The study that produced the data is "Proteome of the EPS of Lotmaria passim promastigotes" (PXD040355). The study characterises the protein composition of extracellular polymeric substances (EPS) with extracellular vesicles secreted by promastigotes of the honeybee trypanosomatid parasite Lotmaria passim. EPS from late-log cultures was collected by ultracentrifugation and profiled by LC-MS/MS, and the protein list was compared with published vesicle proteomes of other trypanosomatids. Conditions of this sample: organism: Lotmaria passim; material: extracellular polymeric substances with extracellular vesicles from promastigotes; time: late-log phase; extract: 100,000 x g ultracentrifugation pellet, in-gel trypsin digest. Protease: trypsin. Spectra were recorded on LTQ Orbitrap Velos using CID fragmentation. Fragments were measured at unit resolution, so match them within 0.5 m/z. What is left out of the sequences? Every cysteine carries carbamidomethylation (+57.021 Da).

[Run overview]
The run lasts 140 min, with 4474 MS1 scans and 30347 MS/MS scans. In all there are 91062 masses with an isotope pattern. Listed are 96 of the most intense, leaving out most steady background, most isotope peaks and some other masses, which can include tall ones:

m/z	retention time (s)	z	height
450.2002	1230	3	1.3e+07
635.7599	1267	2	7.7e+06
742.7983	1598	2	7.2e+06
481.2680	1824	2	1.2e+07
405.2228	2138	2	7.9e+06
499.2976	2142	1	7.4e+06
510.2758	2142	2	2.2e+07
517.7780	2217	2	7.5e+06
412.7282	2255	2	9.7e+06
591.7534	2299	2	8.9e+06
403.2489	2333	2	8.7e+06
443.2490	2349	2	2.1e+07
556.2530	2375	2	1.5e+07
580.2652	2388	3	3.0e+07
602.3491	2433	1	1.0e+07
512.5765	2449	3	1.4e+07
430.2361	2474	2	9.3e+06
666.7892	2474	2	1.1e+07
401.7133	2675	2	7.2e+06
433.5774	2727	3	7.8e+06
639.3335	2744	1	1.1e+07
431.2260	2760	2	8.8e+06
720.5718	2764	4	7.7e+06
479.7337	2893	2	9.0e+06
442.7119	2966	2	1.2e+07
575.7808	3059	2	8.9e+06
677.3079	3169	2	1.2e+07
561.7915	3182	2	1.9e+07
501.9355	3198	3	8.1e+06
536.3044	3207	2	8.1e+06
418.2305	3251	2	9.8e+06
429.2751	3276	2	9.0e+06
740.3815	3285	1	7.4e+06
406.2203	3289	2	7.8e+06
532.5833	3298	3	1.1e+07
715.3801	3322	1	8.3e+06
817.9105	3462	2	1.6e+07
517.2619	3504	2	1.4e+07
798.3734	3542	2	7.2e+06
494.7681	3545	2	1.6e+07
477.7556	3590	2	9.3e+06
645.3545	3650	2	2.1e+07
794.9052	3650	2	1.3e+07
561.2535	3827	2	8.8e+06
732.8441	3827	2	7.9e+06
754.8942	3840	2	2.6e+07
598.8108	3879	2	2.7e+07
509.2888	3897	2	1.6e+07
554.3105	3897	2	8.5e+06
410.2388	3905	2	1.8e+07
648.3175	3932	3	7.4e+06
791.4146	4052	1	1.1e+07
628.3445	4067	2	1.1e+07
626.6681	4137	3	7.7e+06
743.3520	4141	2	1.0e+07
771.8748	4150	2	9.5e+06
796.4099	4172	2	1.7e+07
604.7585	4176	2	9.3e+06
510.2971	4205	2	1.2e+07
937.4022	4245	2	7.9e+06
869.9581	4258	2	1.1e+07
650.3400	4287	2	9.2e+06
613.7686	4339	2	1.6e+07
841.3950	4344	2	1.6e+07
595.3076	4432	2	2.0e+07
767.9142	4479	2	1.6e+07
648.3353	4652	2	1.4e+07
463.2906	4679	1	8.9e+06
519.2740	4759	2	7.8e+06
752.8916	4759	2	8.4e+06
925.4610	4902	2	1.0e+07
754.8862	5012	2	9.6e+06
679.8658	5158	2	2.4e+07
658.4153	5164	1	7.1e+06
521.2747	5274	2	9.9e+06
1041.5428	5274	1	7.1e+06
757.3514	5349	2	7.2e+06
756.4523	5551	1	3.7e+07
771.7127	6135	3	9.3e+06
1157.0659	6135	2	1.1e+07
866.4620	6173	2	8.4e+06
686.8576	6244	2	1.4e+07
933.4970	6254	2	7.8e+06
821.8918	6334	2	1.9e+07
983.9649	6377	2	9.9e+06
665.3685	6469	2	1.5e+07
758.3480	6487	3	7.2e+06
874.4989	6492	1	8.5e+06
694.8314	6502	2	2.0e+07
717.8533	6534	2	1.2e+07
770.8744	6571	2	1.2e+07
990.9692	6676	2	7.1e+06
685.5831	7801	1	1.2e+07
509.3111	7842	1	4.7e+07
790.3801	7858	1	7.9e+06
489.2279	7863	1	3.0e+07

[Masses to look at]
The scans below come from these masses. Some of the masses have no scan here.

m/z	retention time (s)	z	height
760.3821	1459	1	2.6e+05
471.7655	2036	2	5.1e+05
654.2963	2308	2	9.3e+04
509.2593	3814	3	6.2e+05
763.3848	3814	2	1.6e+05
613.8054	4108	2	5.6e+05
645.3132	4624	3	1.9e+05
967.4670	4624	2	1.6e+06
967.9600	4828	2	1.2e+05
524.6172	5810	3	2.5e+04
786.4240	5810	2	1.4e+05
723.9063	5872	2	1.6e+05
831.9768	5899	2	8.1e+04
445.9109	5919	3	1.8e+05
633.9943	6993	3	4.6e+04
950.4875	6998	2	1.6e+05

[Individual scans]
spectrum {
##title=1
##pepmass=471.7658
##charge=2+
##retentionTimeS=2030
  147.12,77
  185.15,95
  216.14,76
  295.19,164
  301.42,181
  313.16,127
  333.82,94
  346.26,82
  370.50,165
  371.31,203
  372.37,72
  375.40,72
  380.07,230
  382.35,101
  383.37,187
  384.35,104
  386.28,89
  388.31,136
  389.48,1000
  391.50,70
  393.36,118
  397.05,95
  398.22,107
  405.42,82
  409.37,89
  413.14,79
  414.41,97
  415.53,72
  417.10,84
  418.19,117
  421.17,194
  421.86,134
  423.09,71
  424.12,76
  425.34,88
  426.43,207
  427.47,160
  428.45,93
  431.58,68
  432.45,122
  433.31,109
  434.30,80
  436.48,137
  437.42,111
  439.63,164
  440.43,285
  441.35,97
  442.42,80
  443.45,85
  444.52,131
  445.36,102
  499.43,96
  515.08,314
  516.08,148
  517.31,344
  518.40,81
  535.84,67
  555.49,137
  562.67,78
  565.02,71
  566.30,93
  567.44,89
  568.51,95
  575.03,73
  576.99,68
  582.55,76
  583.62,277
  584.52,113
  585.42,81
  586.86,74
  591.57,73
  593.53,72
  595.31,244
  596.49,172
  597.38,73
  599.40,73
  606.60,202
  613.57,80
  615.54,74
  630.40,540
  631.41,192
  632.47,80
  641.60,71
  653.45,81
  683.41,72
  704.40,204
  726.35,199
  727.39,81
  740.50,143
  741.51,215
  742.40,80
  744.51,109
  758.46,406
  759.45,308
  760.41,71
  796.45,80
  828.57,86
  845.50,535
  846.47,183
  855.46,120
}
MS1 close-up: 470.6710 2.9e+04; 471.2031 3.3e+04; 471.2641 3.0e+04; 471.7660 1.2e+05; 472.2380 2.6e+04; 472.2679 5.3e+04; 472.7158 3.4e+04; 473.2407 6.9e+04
Best match: unknown

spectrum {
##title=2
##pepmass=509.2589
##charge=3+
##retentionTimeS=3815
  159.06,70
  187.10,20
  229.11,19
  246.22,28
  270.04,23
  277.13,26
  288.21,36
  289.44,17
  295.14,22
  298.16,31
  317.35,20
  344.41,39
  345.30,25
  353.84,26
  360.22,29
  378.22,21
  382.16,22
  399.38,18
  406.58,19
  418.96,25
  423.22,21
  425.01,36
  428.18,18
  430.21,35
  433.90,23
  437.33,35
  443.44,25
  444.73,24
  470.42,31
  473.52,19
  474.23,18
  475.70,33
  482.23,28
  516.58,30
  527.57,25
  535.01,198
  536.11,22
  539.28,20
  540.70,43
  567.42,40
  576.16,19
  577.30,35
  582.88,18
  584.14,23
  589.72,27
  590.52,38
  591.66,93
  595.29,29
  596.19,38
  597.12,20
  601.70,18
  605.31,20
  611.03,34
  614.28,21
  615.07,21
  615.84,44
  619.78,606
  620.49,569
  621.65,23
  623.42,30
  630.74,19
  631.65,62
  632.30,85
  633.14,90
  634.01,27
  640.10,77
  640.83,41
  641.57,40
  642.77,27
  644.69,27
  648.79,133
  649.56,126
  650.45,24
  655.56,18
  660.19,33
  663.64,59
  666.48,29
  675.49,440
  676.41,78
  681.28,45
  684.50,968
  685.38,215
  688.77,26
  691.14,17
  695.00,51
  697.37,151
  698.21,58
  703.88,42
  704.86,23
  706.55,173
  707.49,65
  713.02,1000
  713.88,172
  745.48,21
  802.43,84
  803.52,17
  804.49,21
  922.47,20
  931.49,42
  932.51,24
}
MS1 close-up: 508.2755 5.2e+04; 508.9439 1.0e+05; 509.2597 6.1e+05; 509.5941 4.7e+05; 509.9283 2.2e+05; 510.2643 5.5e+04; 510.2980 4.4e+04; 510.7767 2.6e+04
Best match: TGEGLHEGLEWAVK
Match probability: 0.99
Alternatives: none found
What each peak is:
y2: 246.22
y5: 632.30
y6: 745.48
y7: 802.43
y8: 931.49
y9²⁺: 535.01
y10²⁺: 591.66
y11²⁺: 619.78
y12²⁺: 684.50
y13²⁺: 713.02
b3: 288.21
b6: 595.29
y12-H2O²⁺: 675.49
y7 iso1: 803.52
y8 iso1: 932.51

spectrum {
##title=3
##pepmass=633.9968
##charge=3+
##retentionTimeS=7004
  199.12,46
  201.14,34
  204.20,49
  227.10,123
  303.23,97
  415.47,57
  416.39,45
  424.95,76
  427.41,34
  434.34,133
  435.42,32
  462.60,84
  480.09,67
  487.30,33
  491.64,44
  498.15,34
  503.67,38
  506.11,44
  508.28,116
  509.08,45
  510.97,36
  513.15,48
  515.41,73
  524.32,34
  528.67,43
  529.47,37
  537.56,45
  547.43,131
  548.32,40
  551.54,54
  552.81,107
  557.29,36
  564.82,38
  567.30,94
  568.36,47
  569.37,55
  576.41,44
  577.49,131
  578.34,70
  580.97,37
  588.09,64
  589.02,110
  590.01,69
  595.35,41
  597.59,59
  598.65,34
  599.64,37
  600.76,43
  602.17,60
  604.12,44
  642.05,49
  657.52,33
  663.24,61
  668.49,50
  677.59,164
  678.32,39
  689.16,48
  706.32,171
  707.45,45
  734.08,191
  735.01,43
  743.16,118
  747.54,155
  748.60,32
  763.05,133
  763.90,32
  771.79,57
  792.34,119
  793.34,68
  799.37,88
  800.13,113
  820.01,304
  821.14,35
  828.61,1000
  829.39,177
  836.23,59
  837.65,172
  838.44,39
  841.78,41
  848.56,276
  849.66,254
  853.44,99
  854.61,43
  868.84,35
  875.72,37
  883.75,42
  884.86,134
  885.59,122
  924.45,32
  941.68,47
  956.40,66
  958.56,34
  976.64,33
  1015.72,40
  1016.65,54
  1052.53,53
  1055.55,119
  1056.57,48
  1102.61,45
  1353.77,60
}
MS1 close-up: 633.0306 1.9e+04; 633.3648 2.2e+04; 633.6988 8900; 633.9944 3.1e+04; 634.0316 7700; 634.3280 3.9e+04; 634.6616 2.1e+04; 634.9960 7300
Best match: ILMSNFFAQTEALMVGK
Match probability: 0.99
Alternatives: none found
What each peak is:
y2: 204.20
y3: 303.23
y4: 434.34
y5: 547.43
y7: 747.54
y8: 848.56
y8²⁺: 424.95
y9: 976.64
y10²⁺: 524.32
y15²⁺: 837.65
b2: 227.10
b6: 706.32
b7: 853.44
b8: 924.45
b9: 1052.53
b10²⁺: 577.49
b12: 1353.77
b12²⁺: 677.59
b13²⁺: 734.08
b14²⁺: 799.37
y11-H2O²⁺: 589.02
y14-H2O²⁺: 763.05
y15-H2O²⁺: 828.61
y4 iso1: 435.42
y5 iso1: 548.32
b6 iso1: 707.45
y7 iso1: 748.60
b7 iso1: 854.61

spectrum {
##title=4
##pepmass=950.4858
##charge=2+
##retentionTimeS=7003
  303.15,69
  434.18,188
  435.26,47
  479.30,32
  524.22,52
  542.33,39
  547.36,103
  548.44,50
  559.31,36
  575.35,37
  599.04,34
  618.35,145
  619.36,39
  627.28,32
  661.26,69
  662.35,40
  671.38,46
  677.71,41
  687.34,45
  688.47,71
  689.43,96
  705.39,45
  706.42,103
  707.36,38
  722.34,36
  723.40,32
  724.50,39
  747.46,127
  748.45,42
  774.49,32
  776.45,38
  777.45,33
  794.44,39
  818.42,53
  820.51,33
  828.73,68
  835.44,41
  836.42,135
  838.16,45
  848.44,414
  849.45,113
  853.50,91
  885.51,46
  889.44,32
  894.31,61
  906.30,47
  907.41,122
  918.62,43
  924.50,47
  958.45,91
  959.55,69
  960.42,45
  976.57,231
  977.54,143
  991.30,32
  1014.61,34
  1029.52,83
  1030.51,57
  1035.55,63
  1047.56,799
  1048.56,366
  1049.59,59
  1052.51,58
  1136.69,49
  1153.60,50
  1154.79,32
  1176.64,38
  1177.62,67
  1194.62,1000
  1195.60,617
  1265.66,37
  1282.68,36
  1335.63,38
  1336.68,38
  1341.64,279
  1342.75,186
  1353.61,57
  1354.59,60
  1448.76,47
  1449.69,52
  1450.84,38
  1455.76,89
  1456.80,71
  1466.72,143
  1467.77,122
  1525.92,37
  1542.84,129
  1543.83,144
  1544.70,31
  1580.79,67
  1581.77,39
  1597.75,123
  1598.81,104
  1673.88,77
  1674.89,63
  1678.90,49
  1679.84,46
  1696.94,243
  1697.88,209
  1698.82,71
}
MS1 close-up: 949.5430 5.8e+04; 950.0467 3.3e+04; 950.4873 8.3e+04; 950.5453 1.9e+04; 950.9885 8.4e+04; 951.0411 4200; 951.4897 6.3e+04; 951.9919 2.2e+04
The same neutral mass as scan 3, at another charge and at about the same time. Shared peaks include that scan's b9, b12, y3, y4, y5, y7, y8 and y9.
Best match: ILMSNFFAQTEALMVGK
Match probability: 0.99
Alternatives: none found
What each peak is:
y3: 303.15
y4: 434.18
y5: 547.36
y6: 618.35
y7: 747.46
y8: 848.44
y9: 976.57
y10: 1047.56
y11: 1194.62
y12: 1341.64
y12²⁺: 671.38
y13: 1455.76
y14: 1542.84
y15: 1673.88
b5: 559.31
b6: 706.42
b7: 853.50
b8: 924.50
b9: 1052.51
b10: 1153.60
b11: 1282.68
b12: 1353.61
b13: 1466.72
b14: 1597.75
b15: 1696.94
y9-H2O: 958.45
y10-H2O: 1029.52
y11-H2O: 1176.64
y11-NH3: 1177.62
b5-NH3: 542.33
b6-H2O: 688.47
b6-NH3: 689.43
b7-H2O: 835.44
b7-NH3: 836.42
b8-NH3: 907.41
b9-NH3: 1035.55
b11-NH3: 1265.66
b12-H2O: 1335.63
b12-NH3: 1336.68
b13-H2O: 1448.76
b13-NH3: 1449.69
b14-NH3: 1580.79
b15-H2O: 1678.90
y4 iso1: 435.26
y5 iso1: 548.44
y6 iso1: 619.36
b6 iso1: 707.36
y7 iso1: 748.45
y8 iso1: 849.45
y9 iso1: 977.54
y10 iso1: 1048.56
b10 iso1: 1154.79
y11 iso1: 1195.60
y12 iso1: 1342.75
b12 iso1: 1354.59
b13-NH3 iso1: 1450.84
y13 iso1: 1456.80
b13 iso1: 1467.77
y14 iso1: 1543.83
b14-NH3 iso1: 1581.77
b14 iso1: 1598.81
y15 iso1: 1674.89
b15 iso1: 1697.88

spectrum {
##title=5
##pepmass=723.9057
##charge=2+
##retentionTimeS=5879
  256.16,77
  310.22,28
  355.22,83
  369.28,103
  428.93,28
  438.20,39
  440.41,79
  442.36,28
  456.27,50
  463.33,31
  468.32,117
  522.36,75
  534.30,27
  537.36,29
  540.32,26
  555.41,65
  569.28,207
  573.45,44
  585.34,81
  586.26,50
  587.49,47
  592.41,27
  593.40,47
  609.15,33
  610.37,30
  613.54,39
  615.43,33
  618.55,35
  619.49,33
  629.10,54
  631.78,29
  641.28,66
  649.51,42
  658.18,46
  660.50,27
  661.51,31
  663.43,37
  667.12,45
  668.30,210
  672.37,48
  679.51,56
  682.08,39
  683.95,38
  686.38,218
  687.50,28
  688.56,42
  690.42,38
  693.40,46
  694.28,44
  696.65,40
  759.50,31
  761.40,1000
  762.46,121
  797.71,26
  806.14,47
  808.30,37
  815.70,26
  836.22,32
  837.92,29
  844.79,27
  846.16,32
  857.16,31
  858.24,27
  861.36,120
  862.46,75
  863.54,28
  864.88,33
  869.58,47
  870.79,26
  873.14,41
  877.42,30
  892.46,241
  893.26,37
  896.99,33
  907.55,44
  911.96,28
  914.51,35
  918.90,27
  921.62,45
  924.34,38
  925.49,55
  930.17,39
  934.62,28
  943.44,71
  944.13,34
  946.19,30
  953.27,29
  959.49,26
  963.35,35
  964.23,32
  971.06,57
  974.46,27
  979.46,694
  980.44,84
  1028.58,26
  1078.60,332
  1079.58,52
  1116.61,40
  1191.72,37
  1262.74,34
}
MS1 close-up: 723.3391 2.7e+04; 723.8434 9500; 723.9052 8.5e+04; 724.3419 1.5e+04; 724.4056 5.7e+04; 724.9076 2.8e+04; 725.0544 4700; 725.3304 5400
Best match: ALAIVSMPAAFVEK
Match probability: 0.99
Alternatives: none found
What each peak is:
y4: 522.36
y5: 593.40
y7: 761.40
y8: 892.46
y9: 979.46
y10: 1078.60
y11: 1191.72
y12: 1262.74
b3: 256.16
b4: 369.28
b5: 468.32
b6: 555.41
b7: 686.38
b10: 925.49
b6-H2O: 537.36
b7-H2O: 668.30
b10-H2O: 907.55
a5: 440.41
b7 iso1: 687.50
y7 iso1: 762.46
y8 iso1: 893.26
y9 iso1: 980.44
y10 iso1: 1079.58

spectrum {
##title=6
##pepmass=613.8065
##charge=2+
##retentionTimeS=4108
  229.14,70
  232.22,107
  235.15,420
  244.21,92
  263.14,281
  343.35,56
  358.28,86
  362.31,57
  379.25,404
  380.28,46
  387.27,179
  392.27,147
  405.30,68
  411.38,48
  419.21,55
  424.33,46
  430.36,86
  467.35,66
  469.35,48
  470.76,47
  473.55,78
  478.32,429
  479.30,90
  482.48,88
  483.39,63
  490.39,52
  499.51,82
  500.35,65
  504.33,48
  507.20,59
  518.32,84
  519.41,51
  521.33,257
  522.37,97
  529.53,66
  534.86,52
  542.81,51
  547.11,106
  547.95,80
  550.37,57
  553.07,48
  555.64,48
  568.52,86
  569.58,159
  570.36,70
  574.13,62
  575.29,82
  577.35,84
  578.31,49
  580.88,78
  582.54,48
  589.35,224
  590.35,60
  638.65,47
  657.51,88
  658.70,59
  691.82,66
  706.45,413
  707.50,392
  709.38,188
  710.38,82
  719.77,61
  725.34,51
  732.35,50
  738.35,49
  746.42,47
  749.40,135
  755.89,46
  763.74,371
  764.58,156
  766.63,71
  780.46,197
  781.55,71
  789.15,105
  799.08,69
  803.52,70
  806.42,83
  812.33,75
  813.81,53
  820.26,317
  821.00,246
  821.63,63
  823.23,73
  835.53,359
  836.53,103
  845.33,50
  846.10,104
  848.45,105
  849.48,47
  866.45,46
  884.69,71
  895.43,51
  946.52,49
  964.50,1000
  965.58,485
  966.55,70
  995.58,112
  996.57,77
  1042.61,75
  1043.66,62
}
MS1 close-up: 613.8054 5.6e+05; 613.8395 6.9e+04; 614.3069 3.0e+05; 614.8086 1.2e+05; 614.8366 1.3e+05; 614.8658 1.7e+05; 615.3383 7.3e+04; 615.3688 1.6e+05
Best match: YVEEVEVFGR
Match probability: 0.99
Alternatives: none found
What each peak is:
y2: 232.22
y3: 379.25
y4: 478.32
y6: 706.45
y7: 835.53
y8: 964.50
b2: 263.14
b3: 392.27
b4: 521.33
b6: 749.40
b7: 848.45
b8: 995.58
y3-NH3: 362.31
y5-H2O: 589.35
y8-H2O: 946.52
a2: 235.15
y3 iso1: 380.28
y4 iso1: 479.30
b4 iso1: 522.37
y7 iso1: 836.53
b7 iso1: 849.48
y8 iso1: 965.58
b8 iso1: 996.57

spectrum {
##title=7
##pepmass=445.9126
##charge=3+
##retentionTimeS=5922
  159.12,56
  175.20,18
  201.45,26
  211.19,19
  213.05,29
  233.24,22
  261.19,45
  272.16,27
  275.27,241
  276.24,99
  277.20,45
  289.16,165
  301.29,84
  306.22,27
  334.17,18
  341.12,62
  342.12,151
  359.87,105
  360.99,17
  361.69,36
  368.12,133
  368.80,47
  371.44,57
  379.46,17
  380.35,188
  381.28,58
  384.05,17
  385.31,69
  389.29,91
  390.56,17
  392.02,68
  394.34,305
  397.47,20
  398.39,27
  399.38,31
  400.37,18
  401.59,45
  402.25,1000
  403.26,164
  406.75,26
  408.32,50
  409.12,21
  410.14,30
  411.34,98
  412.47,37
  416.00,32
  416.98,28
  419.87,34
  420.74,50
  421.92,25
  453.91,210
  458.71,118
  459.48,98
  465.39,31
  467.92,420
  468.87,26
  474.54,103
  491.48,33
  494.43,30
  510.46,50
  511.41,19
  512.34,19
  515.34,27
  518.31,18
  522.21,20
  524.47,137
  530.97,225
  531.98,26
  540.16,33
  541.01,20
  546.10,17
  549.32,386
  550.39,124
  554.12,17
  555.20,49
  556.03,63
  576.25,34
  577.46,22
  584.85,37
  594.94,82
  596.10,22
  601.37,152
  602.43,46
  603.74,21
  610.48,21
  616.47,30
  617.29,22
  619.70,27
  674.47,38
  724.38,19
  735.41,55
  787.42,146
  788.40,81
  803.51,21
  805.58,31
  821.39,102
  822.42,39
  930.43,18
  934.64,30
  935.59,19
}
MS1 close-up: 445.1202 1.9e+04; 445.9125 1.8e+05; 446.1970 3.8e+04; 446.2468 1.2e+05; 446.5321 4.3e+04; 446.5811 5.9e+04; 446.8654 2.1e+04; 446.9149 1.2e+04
Best match: FKIPDWFLNR
Match probability: 0.99
Alternatives: none found
What each peak is:
y2: 289.16
y3: 402.25
y4: 549.32
y4²⁺: 275.27
y5: 735.41
y5²⁺: 368.12
y7²⁺: 474.54
y8²⁺: 530.97
y9²⁺: 594.94
b3: 389.29
b5: 601.37
b5²⁺: 301.29
b6: 787.42
b6²⁺: 394.34
b7²⁺: 467.92
b8²⁺: 524.47
y2-NH3: 272.16
b7-H2O²⁺: 458.71
imm. W: 159.12
y3 iso1: 403.26
y4 iso1: 550.39
b5 iso1: 602.43
b6 iso1: 788.40

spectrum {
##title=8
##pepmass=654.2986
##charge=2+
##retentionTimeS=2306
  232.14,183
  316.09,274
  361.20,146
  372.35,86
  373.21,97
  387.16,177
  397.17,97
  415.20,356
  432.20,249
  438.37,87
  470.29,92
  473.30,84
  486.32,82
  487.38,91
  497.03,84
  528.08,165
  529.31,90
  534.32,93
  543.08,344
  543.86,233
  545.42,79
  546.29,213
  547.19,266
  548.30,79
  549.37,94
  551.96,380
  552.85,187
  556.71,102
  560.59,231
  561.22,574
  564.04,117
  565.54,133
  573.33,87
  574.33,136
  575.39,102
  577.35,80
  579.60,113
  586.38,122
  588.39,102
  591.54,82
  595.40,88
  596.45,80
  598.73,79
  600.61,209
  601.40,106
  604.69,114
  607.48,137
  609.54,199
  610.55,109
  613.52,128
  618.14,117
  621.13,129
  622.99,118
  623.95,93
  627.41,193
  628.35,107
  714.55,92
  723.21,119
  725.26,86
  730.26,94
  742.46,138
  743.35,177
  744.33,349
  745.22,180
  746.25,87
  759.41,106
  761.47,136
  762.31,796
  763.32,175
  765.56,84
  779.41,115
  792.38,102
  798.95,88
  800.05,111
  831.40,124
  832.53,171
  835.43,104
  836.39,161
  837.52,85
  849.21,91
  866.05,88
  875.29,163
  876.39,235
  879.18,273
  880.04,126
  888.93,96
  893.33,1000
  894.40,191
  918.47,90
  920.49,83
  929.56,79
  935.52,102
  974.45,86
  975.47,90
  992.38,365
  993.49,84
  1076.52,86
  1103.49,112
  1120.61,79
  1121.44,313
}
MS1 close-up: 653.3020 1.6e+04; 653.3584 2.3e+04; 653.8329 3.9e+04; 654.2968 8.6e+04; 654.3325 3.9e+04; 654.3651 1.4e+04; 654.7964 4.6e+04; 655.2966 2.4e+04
Best match: SVEVMNTDAEGR
Match probability: 0.99
Alternatives: none found
What each peak is:
y2: 232.14
y3: 361.20
y4: 432.20
y5: 547.19
y7: 762.31
y8: 893.33
y9: 992.38
y10: 1121.44
y10²⁺: 561.22
b3: 316.09
b4: 415.20
b5: 546.29
b8: 876.39
b10: 1076.52
y9-H2O: 974.45
y10-H2O: 1103.49
b4-H2O: 397.17
b7-H2O: 743.35
b9-H2O: 929.56
a4: 387.16
b7-NH3 or y7-H2O: 744.33
y5 iso1: 548.30
y7 iso1: 763.32
y8 iso1: 894.40
y9 iso1: 993.49

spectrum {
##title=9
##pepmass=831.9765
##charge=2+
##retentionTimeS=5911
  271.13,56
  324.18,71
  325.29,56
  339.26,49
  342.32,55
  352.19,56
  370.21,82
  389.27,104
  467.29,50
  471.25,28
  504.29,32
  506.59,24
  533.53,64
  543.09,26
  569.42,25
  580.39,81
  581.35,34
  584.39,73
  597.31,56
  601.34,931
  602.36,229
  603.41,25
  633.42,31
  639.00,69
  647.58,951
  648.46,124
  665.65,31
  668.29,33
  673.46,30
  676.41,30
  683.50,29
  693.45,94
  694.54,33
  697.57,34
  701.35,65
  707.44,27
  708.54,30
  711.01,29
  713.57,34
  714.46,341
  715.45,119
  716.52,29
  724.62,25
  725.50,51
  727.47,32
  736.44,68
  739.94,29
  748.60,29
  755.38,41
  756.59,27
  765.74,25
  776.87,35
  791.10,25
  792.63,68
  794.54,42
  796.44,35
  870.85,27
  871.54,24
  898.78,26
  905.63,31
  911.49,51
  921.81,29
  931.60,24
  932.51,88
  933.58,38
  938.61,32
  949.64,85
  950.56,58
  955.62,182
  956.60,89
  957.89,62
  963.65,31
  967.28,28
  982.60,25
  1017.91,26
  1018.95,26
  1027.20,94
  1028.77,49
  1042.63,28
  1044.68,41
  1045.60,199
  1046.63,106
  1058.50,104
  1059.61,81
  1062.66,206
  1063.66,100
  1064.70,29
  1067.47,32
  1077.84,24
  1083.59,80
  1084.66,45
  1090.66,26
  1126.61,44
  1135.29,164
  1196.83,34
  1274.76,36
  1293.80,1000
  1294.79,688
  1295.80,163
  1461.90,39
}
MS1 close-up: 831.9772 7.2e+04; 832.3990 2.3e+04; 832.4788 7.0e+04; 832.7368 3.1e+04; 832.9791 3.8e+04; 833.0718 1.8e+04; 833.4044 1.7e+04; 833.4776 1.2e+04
Best match: VNGVPLQQILPDTLR
Match probability: 0.99
Alternatives: none found
What each peak is:
y3: 389.27
y4: 504.29
y5: 601.34
y6: 714.46
y8: 955.62
y9: 1083.59
y10: 1196.83
y11: 1293.80
y11²⁺: 647.58
y13²⁺: 725.50
b3: 271.13
b4: 370.21
b5: 467.29
b6: 580.39
b7: 708.54
b9: 949.64
b10: 1062.66
b12: 1274.76
y5-NH3: 584.39
y8-NH3: 938.61
b4-H2O: 352.19
b9-H2O: 931.60
b9-NH3: 932.51
b10-H2O: 1044.68
b10-NH3: 1045.60
a4: 342.32
b6 iso1: 581.35
y5 iso1: 602.36
y6 iso1: 715.45
b9-NH3 iso1: 933.58
b9 iso1: 950.56
y8 iso1: 956.60
b10-NH3 iso1: 1046.63
b10 iso1: 1063.66
y9 iso1: 1084.66
y11 iso1: 1294.79

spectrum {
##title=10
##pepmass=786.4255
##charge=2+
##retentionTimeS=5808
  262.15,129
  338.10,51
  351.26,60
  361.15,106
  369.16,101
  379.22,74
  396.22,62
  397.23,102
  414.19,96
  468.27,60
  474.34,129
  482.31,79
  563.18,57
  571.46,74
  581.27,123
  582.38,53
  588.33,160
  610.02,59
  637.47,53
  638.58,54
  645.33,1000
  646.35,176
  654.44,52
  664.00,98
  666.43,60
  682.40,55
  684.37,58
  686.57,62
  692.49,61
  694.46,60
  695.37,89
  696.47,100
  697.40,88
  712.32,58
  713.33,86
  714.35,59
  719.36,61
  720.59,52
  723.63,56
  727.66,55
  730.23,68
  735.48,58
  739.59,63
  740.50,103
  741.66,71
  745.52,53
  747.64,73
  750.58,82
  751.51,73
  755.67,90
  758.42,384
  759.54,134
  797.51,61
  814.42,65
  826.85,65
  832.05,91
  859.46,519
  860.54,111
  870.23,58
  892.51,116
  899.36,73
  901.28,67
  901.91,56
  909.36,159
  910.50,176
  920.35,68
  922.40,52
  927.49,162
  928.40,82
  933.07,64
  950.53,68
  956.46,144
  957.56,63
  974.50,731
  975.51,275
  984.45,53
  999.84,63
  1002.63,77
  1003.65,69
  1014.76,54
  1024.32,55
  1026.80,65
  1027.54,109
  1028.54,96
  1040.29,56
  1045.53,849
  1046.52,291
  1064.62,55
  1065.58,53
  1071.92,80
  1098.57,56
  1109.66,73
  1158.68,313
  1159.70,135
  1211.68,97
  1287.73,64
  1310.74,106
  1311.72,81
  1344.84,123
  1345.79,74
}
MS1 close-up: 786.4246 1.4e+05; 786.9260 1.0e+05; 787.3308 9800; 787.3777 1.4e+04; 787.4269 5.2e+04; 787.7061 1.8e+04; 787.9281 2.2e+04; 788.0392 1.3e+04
Best match: LNGELADTLGNLVSR
Match probability: 0.99
Alternatives: none found
What each peak is:
y2: 262.15
y3: 361.15
y4: 474.34
y5: 588.33
y6: 645.33
y7: 758.42
y8: 859.46
y9: 974.50
y10: 1045.53
y11: 1158.68
y12: 1287.73
y13: 1344.84
b4: 414.19
b7: 713.33
b8: 814.42
b9: 927.49
b10: 984.45
b11: 1098.57
b12: 1211.68
b13: 1310.74
y7-H2O: 740.50
y10-H2O: 1027.54
y13-H2O²⁺: 664.00
b4-H2O: 396.22
b4-NH3: 397.23
b6-NH3: 581.27
b7-H2O: 695.37
b9-H2O: 909.36
b9-NH3: 910.50
y9-H2O or a10: 956.46
b6-NH3 iso1: 582.38
y6 iso1: 646.35
y7 iso1: 759.54
y8 iso1: 860.54
b9 iso1: 928.40
y9 iso1: 975.51
y10 iso1: 1046.52
y11 iso1: 1159.70
b13 iso1: 1311.72
y13 iso1: 1345.79

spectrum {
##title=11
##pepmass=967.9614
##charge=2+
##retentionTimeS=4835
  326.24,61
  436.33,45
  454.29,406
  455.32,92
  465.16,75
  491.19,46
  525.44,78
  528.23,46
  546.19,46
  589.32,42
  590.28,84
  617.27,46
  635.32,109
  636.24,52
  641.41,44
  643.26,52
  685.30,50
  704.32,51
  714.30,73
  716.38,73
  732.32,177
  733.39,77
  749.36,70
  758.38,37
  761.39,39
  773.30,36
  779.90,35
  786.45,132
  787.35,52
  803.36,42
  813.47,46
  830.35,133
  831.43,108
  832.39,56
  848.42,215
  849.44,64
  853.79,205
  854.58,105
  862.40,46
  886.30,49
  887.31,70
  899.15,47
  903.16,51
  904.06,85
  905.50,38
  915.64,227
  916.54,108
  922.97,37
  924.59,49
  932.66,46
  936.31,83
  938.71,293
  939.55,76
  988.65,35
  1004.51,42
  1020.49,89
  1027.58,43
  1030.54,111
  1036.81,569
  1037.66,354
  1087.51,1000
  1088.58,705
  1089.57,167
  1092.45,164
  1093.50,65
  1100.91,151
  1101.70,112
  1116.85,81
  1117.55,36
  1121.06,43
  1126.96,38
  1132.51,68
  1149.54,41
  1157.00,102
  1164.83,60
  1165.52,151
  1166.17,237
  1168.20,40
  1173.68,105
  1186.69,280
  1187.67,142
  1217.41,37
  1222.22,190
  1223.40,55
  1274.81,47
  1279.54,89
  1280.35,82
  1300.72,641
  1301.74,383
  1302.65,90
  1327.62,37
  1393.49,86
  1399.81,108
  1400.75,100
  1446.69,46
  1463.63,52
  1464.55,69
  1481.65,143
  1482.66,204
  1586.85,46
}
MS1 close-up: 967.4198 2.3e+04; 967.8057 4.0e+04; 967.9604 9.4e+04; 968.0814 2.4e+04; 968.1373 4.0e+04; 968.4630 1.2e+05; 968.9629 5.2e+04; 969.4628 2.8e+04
Best match: YGQ[+0.9840]DAVNVGDEGGFAPPIK
Match probability: 0.90
Alternatives: none found
What each peak is:
y4: 454.29
y5: 525.44
y8: 786.45
y9: 915.64
y10: 1030.54
y11: 1087.51
y12: 1186.69
y13: 1300.72
y14: 1399.81
b4: 465.16
b6: 635.32
b7: 749.36
b8: 848.42
b9: 905.50
b10: 1020.49
b11: 1149.54
b15: 1481.65
y4-H2O: 436.33
b6-H2O: 617.27
b7-NH3: 732.32
b8-H2O: 830.35
b11-NH3: 1132.51
b14-NH3: 1393.49
b15-H2O: 1463.63
b15-NH3: 1464.55
y4 iso1: 455.32
b6 iso1: 636.24
b7-NH3 iso1: 733.39
y8 iso1: 787.35
b8 iso1: 849.44
y9 iso1: 916.54
y11 iso1: 1088.58
y12 iso1: 1187.67
y13 iso1: 1301.74
y14 iso1: 1400.75

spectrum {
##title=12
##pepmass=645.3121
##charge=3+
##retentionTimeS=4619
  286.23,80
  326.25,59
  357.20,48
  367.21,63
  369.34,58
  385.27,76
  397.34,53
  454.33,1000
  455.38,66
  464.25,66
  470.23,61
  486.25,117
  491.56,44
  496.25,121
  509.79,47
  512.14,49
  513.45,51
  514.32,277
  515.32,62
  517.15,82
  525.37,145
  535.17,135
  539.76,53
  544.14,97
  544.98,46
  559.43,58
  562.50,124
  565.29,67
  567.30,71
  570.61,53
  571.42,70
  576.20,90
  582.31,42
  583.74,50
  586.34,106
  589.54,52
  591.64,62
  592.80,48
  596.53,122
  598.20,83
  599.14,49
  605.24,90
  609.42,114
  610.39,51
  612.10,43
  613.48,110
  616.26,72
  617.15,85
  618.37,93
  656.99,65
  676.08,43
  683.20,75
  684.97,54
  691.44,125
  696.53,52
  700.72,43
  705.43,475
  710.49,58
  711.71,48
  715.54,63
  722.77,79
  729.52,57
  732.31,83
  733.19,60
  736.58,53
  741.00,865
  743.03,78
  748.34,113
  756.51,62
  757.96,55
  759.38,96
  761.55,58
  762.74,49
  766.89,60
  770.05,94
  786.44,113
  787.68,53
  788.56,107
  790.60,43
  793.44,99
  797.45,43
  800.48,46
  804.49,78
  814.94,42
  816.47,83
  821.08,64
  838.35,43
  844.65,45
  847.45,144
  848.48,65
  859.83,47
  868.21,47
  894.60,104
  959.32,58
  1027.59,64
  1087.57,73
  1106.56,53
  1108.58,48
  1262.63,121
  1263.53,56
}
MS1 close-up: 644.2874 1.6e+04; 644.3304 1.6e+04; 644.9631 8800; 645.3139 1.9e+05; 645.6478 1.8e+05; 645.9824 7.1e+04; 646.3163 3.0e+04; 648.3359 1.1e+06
Relative to scan 11, the neutral mass is about 0.99 Da lighter. Shared peaks include scan 11's y4, y5, y8 and y11.
Best match: YGQDAVNVGDEGGFAPPIK
Match probability: 0.99
Alternatives: none found
What each peak is:
y3: 357.20
y4: 454.33
y5: 525.37
y7: 729.52
y8: 786.44
y11: 1087.57
y11²⁺: 544.14
y16²⁺: 793.44
b4: 464.25
b5: 535.17
b7: 748.34
b8: 847.45
b13: 1262.63
b14²⁺: 705.43
b15²⁺: 741.00
b18²⁺: 894.60
y14-H2O²⁺: 691.44
b5-H2O: 517.15
b6-H2O: 616.26
y4 iso1: 455.38
b13 iso1: 1263.53

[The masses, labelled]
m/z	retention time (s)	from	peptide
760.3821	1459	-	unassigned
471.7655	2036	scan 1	unassigned
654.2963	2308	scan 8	SVEVMNTDAEGR
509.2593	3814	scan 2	TGEGLHEGLEWAVK
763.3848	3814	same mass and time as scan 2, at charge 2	TGEGLHEGLEWAVK
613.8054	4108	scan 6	YVEEVEVFGR
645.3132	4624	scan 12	YGQDAVNVGDEGGFAPPIK
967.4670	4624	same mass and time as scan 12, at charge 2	YGQDAVNVGDEGGFAPPIK
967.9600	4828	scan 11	YGQ[+0.9840]DAVNVGDEGGFAPPIK
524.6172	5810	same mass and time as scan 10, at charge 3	LNGELADTLGNLVSR
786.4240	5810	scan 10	LNGELADTLGNLVSR
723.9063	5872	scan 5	ALAIVSMPAAFVEK
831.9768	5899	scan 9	VNGVPLQQILPDTLR
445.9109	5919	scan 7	FKIPDWFLNR
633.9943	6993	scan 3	ILMSNFFAQTEALMVGK
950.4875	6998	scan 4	ILMSNFFAQTEALMVGK